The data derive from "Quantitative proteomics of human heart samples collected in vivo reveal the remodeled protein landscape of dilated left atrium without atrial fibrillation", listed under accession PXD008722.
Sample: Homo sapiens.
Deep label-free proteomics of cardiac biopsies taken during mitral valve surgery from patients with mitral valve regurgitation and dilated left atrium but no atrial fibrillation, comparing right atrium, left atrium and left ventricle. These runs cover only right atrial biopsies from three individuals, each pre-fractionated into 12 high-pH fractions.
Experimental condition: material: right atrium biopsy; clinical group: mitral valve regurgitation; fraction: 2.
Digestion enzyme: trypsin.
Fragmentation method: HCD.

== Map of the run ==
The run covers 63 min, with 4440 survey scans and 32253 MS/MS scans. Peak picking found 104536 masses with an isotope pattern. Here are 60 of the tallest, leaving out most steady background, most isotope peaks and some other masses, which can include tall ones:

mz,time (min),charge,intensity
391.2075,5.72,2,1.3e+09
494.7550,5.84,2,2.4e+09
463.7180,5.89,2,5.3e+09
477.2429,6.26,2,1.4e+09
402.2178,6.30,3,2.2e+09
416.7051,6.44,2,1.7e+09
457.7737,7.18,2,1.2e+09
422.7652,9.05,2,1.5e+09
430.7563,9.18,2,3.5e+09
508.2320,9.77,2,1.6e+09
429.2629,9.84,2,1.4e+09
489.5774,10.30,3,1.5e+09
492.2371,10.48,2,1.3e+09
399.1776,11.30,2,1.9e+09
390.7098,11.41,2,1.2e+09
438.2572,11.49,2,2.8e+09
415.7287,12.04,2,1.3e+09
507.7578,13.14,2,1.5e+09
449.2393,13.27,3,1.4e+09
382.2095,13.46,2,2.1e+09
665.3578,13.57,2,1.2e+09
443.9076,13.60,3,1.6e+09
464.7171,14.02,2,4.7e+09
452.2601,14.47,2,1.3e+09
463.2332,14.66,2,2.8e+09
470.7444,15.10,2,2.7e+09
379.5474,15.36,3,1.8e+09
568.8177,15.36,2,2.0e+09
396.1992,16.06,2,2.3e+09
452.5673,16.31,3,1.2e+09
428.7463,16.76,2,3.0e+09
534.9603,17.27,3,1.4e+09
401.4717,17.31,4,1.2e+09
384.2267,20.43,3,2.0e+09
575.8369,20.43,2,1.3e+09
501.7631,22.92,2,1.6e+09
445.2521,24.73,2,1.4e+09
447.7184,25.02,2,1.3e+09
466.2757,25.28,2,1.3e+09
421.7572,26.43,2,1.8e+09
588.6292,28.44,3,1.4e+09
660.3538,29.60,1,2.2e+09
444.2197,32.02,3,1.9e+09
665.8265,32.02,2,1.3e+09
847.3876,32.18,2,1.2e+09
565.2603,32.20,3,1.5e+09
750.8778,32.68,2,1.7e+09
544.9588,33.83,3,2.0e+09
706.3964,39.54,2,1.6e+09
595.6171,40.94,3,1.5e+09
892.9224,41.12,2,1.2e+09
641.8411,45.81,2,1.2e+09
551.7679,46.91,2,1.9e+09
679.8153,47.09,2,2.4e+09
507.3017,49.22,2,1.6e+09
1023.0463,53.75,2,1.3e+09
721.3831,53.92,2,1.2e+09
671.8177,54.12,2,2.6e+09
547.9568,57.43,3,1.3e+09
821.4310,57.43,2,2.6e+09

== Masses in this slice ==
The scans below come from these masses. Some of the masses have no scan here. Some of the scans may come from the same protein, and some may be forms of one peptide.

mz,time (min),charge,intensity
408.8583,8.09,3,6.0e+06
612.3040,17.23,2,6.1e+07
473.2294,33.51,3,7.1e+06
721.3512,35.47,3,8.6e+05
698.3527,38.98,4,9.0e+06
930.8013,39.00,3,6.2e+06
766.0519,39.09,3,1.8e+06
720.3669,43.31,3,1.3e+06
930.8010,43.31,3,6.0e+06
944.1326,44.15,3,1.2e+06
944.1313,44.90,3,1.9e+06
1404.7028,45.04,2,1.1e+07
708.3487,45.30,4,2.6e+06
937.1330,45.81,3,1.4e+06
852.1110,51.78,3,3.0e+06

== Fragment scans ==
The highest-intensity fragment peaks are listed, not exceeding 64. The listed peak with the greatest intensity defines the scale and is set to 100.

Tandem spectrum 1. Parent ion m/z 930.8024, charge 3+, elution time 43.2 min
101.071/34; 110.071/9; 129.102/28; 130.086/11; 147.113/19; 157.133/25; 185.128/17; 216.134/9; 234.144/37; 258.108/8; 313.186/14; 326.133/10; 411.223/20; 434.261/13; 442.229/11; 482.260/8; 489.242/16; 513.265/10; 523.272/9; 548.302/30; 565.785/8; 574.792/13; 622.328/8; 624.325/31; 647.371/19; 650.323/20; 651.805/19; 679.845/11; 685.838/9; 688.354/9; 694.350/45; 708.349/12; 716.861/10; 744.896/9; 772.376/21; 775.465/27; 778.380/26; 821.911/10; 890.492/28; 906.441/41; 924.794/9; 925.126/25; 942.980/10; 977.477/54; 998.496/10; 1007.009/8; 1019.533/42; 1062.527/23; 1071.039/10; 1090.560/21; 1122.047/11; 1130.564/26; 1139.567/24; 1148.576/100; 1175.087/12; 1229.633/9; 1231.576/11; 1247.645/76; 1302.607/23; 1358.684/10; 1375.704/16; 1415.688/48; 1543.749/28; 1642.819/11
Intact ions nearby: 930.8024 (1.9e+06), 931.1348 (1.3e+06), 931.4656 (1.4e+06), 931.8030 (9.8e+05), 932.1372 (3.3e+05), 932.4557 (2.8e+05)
Suggested sequence: ALQEAHQQALDD[-18.0106]LQVEEDKVNSLSK [weak, 45%]; ALQEAHQQALD[-18.0106]DLQVEEDKVNSLSK [weak, 40%]
The fragments leave the site open.
From: Myosin-6 (MYH6, P13533)
Assigned peaks (best match): 147.113: y1, 234.144: y2, 434.261: y4, 548.302: y5, 647.371: y6, 775.465: y7, 890.492: y8, 1019.533: y9, 1148.576: y10, 574.792: y10++, 1247.645: y11, 624.325: y11++, 1375.704: y12, 688.354: y12++, 744.896: y13++, 942.980: y17++, 1007.009: y18++, 1071.039: y19++, 1139.567: y20++, 1175.087: y21++, 185.128: b2, 313.186: b3, 442.229: b4, 513.265: b5, 650.323: b6, 778.380: b7, 906.441: b8, 977.477: b9, 489.242: b9++, 1090.560: b10, 1302.607: b12, 651.805: b12++, 1415.688: b13, 708.349: b13++, 1543.749: b14, 772.376: b14++, 1642.819: b15, 821.911: b15++, 1122.047: b20++, 129.102: y1-H2O, 130.086: y1-NH3, 216.134: y2-H2O, 1130.564: y10-H2O, 565.785: y10-H2O++, 1229.633: y11-H2O, 1358.684: y12-NH3, 679.845: y12-NH3++, 998.496: y18-NH3++, 1062.527: y19-NH3++, 157.133: a2, 622.328: a6, 924.794: precursor-H2O+++, 925.126: precursor-NH3+++, 258.108: internal QE, 326.133: internal LDD[-18.0106], 101.071: immonium Q, 110.071: immonium H

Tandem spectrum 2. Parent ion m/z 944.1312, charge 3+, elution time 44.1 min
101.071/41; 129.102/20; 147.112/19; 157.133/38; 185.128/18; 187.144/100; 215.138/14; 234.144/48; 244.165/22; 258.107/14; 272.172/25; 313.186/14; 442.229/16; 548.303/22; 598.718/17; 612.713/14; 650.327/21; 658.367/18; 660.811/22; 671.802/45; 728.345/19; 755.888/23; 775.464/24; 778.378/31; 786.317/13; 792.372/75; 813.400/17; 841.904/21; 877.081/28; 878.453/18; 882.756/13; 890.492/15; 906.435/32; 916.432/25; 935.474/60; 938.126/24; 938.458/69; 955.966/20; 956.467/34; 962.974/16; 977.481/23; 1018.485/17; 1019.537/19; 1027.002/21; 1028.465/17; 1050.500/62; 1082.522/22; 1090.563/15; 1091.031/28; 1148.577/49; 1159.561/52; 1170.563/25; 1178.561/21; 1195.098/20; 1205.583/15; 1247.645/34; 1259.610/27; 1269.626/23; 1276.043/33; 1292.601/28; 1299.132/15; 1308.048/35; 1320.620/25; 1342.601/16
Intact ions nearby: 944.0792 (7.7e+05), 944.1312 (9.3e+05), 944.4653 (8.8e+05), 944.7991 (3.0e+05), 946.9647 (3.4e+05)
Suggested sequence: unknown

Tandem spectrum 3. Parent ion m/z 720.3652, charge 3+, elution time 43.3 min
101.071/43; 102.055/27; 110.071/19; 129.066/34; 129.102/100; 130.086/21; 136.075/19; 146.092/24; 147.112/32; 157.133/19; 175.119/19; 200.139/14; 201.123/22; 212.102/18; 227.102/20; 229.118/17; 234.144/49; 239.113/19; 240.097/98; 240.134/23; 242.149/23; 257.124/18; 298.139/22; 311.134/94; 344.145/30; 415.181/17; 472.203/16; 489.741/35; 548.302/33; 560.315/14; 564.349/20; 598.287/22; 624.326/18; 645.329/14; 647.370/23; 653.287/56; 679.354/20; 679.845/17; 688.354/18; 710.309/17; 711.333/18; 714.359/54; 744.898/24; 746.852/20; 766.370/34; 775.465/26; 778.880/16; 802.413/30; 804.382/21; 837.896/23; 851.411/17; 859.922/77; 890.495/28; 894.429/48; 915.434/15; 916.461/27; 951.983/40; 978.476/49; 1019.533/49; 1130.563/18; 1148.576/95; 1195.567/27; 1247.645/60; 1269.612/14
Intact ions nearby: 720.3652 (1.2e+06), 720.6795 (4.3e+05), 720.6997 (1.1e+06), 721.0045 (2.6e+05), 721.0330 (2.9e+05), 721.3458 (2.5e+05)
Suggested sequence: QQALDDLQVEEDKVNSLSK [very strong, 99%]
From: Myosin-6 (MYH6, P13533)
Assigned peaks: 147.112: y1, 234.144: y2, 548.302: y5, 647.370: y6, 775.465: y7, 890.495: y8, 1019.533: y9, 1148.576: y10, 1247.645: y11, 624.326: y11++, 688.354: y12++, 744.898: y13++, 802.413: y14++, 859.922: y15++, 916.461: y16++, 951.983: y17++, 257.124: b2, 129.102: y1-H2O, 130.086: y1-NH3, 1130.563: y10-H2O, 679.354: y12-H2O++, 679.845: y12-NH3++, 851.411: y15-NH3++, 239.113: b2-H2O, 240.097: b2-NH3, 311.134: b3-NH3, 653.287: b6-H2O, 766.370: b7-H2O, 894.429: b8-H2O, 101.071: a1, 714.359: precursor-H2O+++, 201.123: internal SL, 229.118: internal LD, 242.149: internal LQ, 344.145: internal LDD, 415.181: internal ALDD, 472.203: internal DDLQ, 102.055: immonium E

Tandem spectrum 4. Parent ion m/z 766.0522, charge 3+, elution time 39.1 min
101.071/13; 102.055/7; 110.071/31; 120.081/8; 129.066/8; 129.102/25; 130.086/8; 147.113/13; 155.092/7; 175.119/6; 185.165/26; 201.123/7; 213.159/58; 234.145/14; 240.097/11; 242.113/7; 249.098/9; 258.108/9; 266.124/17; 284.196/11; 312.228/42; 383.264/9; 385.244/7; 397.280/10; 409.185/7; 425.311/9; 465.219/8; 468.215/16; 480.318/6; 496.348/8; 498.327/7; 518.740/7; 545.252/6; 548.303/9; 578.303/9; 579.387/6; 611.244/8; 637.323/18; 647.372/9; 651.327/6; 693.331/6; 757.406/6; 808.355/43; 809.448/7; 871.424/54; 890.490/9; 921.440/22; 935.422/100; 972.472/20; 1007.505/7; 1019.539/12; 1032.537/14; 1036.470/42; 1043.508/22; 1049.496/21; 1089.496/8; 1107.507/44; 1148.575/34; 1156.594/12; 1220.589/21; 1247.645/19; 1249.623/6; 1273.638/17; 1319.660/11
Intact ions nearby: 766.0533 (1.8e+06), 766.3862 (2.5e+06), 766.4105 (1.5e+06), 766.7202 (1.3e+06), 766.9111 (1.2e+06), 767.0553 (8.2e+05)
Compared with scan 3, this peptide measures about 137.06 Da heavier. Recurring here: scan 3's y1, y2, y5, y6, y8, y9 and y11.
Suggested sequence: HQQALDDLQVEEDKVNSLSK [very strong, 99%]
From: Myosin-6 (MYH6, P13533)
Assigned peaks: 147.113: y1, 234.145: y2, 548.303: y5, 647.372: y6, 890.490: y8, 1019.539: y9, 1247.645: y11, 266.124: b2, 465.219: b4, 578.303: b5, 693.331: b6, 808.355: b7, 921.440: b8, 1049.496: b9, 1148.575: b10, 129.102: y1-H2O, 130.086: y1-NH3, 1007.505: y18-NH3++, 249.098: b2-NH3, 101.071: immonium Q, 102.055: immonium E, 110.071: immonium H

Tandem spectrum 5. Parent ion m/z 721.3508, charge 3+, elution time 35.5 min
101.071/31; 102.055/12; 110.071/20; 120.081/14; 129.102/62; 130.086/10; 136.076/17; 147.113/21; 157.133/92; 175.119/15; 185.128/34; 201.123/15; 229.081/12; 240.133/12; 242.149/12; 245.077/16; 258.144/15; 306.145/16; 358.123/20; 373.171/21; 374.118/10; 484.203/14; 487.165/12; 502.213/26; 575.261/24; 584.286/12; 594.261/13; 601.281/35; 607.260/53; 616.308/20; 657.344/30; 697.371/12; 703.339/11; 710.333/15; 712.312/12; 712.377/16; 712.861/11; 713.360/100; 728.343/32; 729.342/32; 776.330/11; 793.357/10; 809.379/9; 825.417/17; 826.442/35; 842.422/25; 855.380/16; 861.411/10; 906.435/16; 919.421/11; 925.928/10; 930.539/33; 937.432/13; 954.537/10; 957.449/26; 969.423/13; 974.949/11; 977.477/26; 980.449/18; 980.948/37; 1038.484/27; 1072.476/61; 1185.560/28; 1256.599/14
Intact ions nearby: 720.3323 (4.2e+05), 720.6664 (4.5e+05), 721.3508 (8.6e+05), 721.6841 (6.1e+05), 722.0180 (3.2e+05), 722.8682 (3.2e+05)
Suggested sequence: ALQEAHQQALDDLQVEED[-18.0106]K [moderate, 65%]; ALQEAHQQALDDLQVEE[-18.0106]DK [very weak, 15%]; ALQEAHQQALDDLQVE[-18.0106]EDK [very weak, 5%]
The fragments leave the site open.
From: Myosin-6 (MYH6, P13533)
Assigned peaks (best match): 147.113: y1, 373.171: y3, 502.213: y4, 601.281: y5, 729.342: y6, 842.422: y7, 957.449: y8, 1072.476: y9, 1185.560: y10, 1256.599: y11, 185.128: b2, 906.435: b8, 977.477: b9, 129.102: y1-H2O, 130.086: y1-NH3, 484.203: y4-H2O, 712.312: y6-NH3, 980.449: y17-H2O++, 980.948: y17-NH3++, 157.133: a2, 242.149: internal LQ, 101.071: immonium Q, 102.055: immonium E, 110.071: immonium H

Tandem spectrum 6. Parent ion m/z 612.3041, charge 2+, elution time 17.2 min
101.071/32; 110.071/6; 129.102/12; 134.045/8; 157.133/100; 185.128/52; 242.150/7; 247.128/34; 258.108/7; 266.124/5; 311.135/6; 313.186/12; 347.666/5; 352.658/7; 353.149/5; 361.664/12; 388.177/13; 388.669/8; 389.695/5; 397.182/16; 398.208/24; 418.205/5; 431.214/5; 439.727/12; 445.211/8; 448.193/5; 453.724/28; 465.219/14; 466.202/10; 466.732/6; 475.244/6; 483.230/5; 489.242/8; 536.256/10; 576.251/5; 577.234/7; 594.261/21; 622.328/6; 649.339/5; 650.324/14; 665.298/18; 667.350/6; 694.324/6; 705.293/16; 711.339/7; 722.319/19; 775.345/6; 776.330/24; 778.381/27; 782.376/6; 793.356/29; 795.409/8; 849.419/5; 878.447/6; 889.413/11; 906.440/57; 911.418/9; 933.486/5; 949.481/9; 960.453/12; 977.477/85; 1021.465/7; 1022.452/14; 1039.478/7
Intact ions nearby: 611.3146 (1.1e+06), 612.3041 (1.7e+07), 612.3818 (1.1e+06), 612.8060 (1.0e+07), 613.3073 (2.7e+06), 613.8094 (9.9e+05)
Suggested sequence: ALQEAHQQALD [very strong, 99%]
From: Myosin-6 (MYH6, P13533) (or a close relative)
Assigned peaks: 134.045: y1, 247.128: y2, 711.339: y6, 782.376: y7, 911.418: y8, 1039.478: y9, 185.128: b2, 313.186: b3, 650.324: b6, 778.381: b7, 389.695: b7++, 906.440: b8, 453.724: b8++, 977.477: b9, 489.242: b9++, 1021.465: y9-H2O, 1022.452: y9-NH3, 889.413: b8-NH3, 445.211: b8-NH3++, 960.453: b9-NH3, 157.133: a2, 622.328: a6, 878.447: a8, 949.481: a9, 242.150: internal LQ, 258.108: internal QE, 266.124: internal HQ, 465.219: internal AHQQ, 466.202: internal QEAH, 101.071: immonium Q, 110.071: immonium H

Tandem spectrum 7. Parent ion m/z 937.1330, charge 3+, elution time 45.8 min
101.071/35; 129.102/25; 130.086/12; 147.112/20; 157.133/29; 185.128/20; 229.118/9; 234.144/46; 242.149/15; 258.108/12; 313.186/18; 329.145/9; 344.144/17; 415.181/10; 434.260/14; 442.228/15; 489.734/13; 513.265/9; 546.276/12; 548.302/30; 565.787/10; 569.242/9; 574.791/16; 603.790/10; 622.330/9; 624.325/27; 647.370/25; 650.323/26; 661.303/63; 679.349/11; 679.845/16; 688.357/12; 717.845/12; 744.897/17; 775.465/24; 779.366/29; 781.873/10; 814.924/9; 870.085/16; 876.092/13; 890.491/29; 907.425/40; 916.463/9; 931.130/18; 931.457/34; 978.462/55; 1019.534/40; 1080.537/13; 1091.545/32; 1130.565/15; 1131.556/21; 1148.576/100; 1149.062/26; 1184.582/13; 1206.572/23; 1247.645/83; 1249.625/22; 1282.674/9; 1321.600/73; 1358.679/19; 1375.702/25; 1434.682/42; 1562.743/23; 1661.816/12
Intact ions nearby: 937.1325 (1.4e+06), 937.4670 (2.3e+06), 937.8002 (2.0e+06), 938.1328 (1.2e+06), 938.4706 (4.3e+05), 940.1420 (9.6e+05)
Against scan 4, this peptide measures about 513.24 Da heavier. Shared peaks include that scan's y1, y2, y5, y6, y8, y9 and y11. Shifted by that mass: that scan's b2 to 779.366 (b7 here), b4 to 978.462 (b9 here), b5 to 1091.545 (b10 here), b6 to 1206.572 (b11 here), b7 to 1321.600 (b12 here).
Suggested sequence: ALQEAHQ[+0.9840]QALDDLQVEEDKVNSLSK [strong, 95%]
From: Myosin-6 (MYH6, P13533)
Assigned peaks: 147.112: y1, 234.144: y2, 434.260: y4, 548.302: y5, 647.370: y6, 775.465: y7, 890.491: y8, 1019.534: y9, 1148.576: y10, 574.791: y10++, 1247.645: y11, 624.325: y11++, 1375.702: y12, 688.357: y12++, 744.897: y13++, 916.463: y16++, 1080.537: y19++, 1149.062: y20++, 1184.582: y21++, 185.128: b2, 313.186: b3, 442.228: b4, 513.265: b5, 650.323: b6, 779.366: b7, 907.425: b8, 978.462: b9, 489.734: b9++, 1091.545: b10, 546.276: b10++, 1206.572: b11, 603.790: b11++, 1321.600: b12, 661.303: b12++, 1434.682: b13, 717.845: b13++, 1562.743: b14, 781.873: b14++, 1661.816: b15, 129.102: y1-H2O, 130.086: y1-NH3, 1130.565: y10-H2O, 565.787: y10-H2O++, 1358.679: y12-NH3, 679.349: y12-H2O++, 679.845: y12-NH3++, 157.133: a2, 622.330: a6, 931.130: precursor-H2O+++, 931.457: precursor-NH3+++, 229.118: internal LD, 242.149: internal LQ, 258.108: internal QE, 329.145: internal QEA, 344.144: internal LDD, 415.181: internal ALDD, 101.071: immonium Q

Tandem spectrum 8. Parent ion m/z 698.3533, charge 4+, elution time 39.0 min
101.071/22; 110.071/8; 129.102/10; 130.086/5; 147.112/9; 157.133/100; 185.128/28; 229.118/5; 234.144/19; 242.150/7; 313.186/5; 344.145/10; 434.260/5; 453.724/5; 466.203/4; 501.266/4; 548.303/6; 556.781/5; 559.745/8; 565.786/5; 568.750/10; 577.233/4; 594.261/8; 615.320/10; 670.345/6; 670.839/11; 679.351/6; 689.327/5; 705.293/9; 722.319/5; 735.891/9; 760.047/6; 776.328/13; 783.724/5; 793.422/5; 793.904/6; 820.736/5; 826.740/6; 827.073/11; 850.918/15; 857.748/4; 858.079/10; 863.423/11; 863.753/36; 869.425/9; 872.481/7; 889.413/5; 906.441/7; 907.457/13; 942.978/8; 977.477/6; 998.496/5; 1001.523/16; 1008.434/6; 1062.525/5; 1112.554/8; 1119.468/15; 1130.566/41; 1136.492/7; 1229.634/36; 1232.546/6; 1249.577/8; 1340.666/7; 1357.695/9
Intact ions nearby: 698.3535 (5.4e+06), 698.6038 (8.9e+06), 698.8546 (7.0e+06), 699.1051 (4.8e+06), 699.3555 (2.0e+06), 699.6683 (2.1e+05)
Relative to scan 7, the neutral mass is about 18.99 Da lighter. Recurring here: that scan's b2, b3, y1, y2, y4 and y5.
Suggested sequence: ALQEAHQQALDDLQVEED[-18.0106]KVNSLSK [strong, 85%]
From: Myosin-6 (MYH6, P13533)
Assigned peaks: 147.112: y1, 234.144: y2, 434.260: y4, 548.303: y5, 872.481: y8, 1001.523: y9, 501.266: y9++, 1130.566: y10, 565.786: y10++, 1229.634: y11, 615.320: y11++, 1357.695: y12, 679.351: y12++, 735.891: y13++, 850.918: y15++, 907.457: y16++, 942.978: y17++, 760.047: y20+++, 783.724: y21+++, 826.740: y22+++, 869.425: y23+++, 185.128: b2, 313.186: b3, 906.441: b8, 453.724: b8++, 977.477: b9, 129.102: y1-H2O, 130.086: y1-NH3, 1112.554: y10-H2O, 556.781: y10-H2O++, 1340.666: y12-NH3, 670.345: y12-H2O++, 670.839: y12-NH3++, 998.496: y18-NH3++, 1062.525: y19-NH3++, 889.413: b8-NH3, 157.133: a2, 229.118: internal LD, 242.150: internal LQ, 344.145: internal LDD, 466.203: internal QEAH, 101.071: immonium Q, 110.071: immonium H, 827.073: y22+++ isotope

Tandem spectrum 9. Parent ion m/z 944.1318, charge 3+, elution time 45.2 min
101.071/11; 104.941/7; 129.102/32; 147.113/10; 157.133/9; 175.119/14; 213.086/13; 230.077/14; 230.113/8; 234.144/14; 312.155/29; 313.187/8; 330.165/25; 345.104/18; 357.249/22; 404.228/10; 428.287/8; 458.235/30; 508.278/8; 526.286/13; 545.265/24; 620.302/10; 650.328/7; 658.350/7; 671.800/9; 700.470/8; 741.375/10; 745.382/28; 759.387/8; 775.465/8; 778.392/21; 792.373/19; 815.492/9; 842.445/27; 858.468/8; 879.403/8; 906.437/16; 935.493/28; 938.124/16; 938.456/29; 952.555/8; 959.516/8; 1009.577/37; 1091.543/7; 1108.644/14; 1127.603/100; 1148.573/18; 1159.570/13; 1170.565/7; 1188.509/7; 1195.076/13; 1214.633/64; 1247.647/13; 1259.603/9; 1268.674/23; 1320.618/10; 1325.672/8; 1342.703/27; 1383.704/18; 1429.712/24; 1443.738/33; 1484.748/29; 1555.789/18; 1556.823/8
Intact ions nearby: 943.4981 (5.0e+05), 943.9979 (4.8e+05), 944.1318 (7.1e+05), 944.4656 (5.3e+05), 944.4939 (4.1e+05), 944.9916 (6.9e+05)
Relative to scan 7, the neutral mass is about 21.00 Da heavier. The peaks in common include scan 7's b3, b6, y1, y2, y7, y10 and y11. Shifted by that mass, divided by the ion's charge: that scan's b12++ to 671.800, b14++ to 792.373, y20++ to 1159.570, y21++ to 1195.076.
Suggested sequence: ALQEAHQQALDDLQVEEDKVNSLSK with a sodium ion in place of a proton (+21.982 Da); the site is not settled [strong, 90%]
From: Myosin-6 (MYH6, P13533)
Assigned peaks: 147.113: y1, 234.144: y2, 775.465: y7, 1148.573: y10, 1247.647: y11, 1159.570: y20++, 1195.076: y21++, 1259.603: y22++, 313.187: b3, 650.328: b6, 778.392: b7, 906.437: b8, 671.800: b12++, 792.373: b14++, 129.102: y1-H2O, 157.133: a2, 938.124: precursor-H2O+++, 938.456: precursor-NH3+++, 101.071: immonium Q

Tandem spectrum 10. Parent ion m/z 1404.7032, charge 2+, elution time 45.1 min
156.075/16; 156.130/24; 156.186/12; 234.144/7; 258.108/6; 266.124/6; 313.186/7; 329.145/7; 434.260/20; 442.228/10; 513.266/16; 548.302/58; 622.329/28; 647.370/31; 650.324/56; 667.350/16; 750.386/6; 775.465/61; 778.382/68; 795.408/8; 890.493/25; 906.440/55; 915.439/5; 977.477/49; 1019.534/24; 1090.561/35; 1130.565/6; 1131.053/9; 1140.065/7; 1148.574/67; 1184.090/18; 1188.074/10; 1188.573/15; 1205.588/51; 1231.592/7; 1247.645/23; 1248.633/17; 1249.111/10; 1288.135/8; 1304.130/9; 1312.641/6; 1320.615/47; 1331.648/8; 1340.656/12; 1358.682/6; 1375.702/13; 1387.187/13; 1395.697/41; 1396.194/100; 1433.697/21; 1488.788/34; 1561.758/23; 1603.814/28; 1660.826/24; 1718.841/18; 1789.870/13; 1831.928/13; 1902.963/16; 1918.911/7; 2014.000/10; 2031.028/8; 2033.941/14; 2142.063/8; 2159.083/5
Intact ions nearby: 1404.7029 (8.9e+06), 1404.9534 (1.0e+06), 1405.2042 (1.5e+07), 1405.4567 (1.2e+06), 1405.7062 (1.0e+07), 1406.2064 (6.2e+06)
Against scan 7, this peptide measures about 0.99 Da lighter. Shared peaks include scan 7's y5, y6, y7, y8, y9, y10, y11 and y12. Moved by the same mass: scan 7's b7 to 778.382, b8 to 906.440, b9 to 977.477, b10 to 1090.561, b11 to 1205.588.
Suggested sequence: ALQEAHQQALDDLQVEEDKVNSLSK [very strong, 99%]
From: Myosin-6 (MYH6, P13533)
Assigned peaks: 234.144: y2, 434.260: y4, 548.302: y5, 647.370: y6, 775.465: y7, 890.493: y8, 1019.534: y9, 1148.574: y10, 1247.645: y11, 1375.702: y12, 1488.788: y13, 1603.814: y14, 1718.841: y15, 1831.928: y16, 1902.963: y17, 2031.028: y18, 2159.083: y19, 1184.090: y21++, 1312.641: y23++, 313.186: b3, 442.228: b4, 513.266: b5, 650.324: b6, 778.382: b7, 906.440: b8, 977.477: b9, 1090.561: b10, 1205.588: b11, 1320.615: b12, 1433.697: b13, 1561.758: b14, 1660.826: b15, 1789.870: b16, 1918.911: b17, 2033.941: b18, 1131.053: b20++, 1188.074: b21++, 1231.592: b22++, 1288.135: b23++, 1331.648: b24++, 1130.565: y10-H2O, 1358.682: y12-NH3, 2014.000: y18-NH3, 2142.063: y19-NH3, 1140.065: y20-NH3++, 1304.130: y23-NH3++, 622.329: a6, 750.386: a7, 1395.697: precursor-H2O++, 1396.194: precursor-NH3++, 258.108: internal QE, 266.124: internal HQ, 329.145: internal QEA, 1188.573: b21++ isotope

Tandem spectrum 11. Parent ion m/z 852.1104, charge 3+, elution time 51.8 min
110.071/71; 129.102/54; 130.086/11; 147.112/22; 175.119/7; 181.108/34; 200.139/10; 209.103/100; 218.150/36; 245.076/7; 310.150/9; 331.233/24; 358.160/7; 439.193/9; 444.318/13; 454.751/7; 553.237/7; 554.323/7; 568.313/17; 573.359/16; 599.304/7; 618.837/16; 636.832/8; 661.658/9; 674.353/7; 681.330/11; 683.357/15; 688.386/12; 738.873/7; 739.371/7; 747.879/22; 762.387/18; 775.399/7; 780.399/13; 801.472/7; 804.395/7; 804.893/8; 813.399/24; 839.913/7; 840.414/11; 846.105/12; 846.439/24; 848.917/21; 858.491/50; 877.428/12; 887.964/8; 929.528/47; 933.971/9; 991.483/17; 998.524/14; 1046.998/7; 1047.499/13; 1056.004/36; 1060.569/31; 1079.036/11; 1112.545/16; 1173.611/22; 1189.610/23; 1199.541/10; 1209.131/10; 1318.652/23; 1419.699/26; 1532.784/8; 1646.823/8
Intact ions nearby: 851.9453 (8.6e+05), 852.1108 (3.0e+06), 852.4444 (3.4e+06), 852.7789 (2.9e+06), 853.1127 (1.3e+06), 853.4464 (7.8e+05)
Suggested sequence: HATENKVKNLTEEMAGLDEIIAK [very strong, 99%]
From: Myosin-6 (MYH6, P13533) (or a close relative)
Assigned peaks: 147.112: y1, 218.150: y2, 331.233: y3, 444.318: y4, 573.359: y5, 688.386: y6, 801.472: y7, 858.491: y8, 929.528: y9, 1060.569: y10, 1189.610: y11, 1318.652: y12, 1419.699: y13, 1532.784: y14, 1646.823: y15, 887.964: y16++, 1173.611: y21++, 1209.131: y22++, 209.103: b2, 310.150: b3, 439.193: b4, 553.237: b5, 681.330: b6, 780.399: b7, 454.751: b8++, 568.313: b10++, 618.837: b11++, 683.357: b12++, 747.879: b13++, 813.399: b14++, 848.917: b15++, 877.428: b16++, 933.971: b17++, 991.483: b18++, 1056.004: b19++, 1112.545: b20++, 129.102: y1-H2O, 130.086: y1-NH3, 200.139: y2-H2O, 762.387: b7-H2O, 674.353: b12-H2O++, 738.873: b13-H2O++, 739.371: b13-NH3++, 804.395: b14-H2O++, 804.893: b14-NH3++, 839.913: b15-H2O++, 1046.998: b19-H2O++, 1047.499: b19-NH3++, 181.108: a2, 846.105: precursor-H2O+++, 846.439: precursor-NH3+++, 245.076: internal DE, 358.160: internal LDE, 110.071: immonium H, 840.414: b15-H2O++ isotope

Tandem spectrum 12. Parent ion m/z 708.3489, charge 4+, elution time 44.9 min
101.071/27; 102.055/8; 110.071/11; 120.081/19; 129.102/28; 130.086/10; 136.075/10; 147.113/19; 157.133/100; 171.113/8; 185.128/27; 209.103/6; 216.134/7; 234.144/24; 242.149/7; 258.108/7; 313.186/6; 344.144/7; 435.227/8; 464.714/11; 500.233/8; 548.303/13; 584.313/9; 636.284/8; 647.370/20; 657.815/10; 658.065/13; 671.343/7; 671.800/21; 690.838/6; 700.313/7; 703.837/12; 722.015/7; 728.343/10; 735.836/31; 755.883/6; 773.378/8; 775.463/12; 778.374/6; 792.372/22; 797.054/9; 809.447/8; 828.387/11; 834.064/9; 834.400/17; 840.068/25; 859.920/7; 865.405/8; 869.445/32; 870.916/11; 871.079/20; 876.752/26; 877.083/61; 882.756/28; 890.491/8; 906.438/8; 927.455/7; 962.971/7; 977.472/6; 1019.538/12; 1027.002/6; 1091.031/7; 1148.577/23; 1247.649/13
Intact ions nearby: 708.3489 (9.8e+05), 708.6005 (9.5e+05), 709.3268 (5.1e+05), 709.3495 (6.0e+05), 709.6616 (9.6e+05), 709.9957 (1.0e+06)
The same neutral mass as scan 9, in a different charge state and at about the same time. The peaks in common include that scan's b8, b12++, b14++, y1, y2, y7, y10 and y11.
Suggested sequence: ALQEAHQQALDDLQVEEDKVNSLSK and a sodium ion in place of a proton (+21.982 Da), position not fixed by the fragments [strong, 90%]
From: Myosin-6 (MYH6, P13533)
Assigned peaks: 147.113: y1, 234.144: y2, 548.303: y5, 647.370: y6, 775.463: y7, 890.491: y8, 1019.538: y9, 1148.577: y10, 1247.649: y11, 870.916: y15++, 927.455: y16++, 962.971: y17++, 1027.002: y18++, 1091.031: y19++, 773.378: y20+++, 797.054: y21+++, 840.068: y22+++, 882.756: y23+++, 185.128: b2, 313.186: b3, 778.374: b7, 906.438: b8, 977.472: b9, 671.800: b12++, 728.343: b13++, 792.372: b14++, 129.102: y1-H2O, 130.086: y1-NH3, 216.134: y2-H2O, 157.133: a2, 209.103: internal AH, 242.149: internal LQ, 258.108: internal QE, 101.071: immonium Q, 102.055: immonium E, 110.071: immonium H

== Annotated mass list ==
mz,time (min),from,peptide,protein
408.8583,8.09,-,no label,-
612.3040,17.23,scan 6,ALQEAHQQALD,MYH6 (or a close relative)
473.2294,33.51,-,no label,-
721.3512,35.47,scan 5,ALQEAHQQALDDLQVEED[-18.0106]K (site uncertain),MYH6
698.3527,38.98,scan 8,ALQEAHQQALDDLQVEED[-18.0106]KVNSLSK,MYH6
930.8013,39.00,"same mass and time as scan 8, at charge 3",ALQEAHQQALDDLQVEED[-18.0106]KVNSLSK,MYH6
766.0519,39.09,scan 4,HQQALDDLQVEEDKVNSLSK,MYH6
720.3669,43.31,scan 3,QQALDDLQVEEDKVNSLSK,MYH6
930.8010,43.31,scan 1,ALQEAHQQALDD[-18.0106]LQVEEDKVNSLSK (site uncertain),MYH6
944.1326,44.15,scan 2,no label,-
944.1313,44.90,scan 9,"ALQEAHQQALDDLQVEEDKVNSLSK plus a sodium ion in place of a proton (+21.982 Da), site not determined",MYH6
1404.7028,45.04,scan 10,ALQEAHQQALDDLQVEEDKVNSLSK,MYH6
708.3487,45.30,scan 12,"ALQEAHQQALDDLQVEEDKVNSLSK plus a sodium ion in place of a proton (+21.982 Da), site not determined",MYH6
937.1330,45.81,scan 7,ALQEAHQ[+0.9840]QALDDLQVEEDKVNSLSK,MYH6
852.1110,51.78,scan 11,HATENKVKNLTEEMAGLDEIIAK,MYH6 (or a close relative)

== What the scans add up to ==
- Scans 1, 3, 4, 5, 6, 7, 8, 9, 10, 11 and 12: 6 peptides of Myosin-6 (MYH6, P13533). These scans cover residues 971-993 and 1000-1024 of its 1939 residues. 2 of the peptides could also come from a close relative.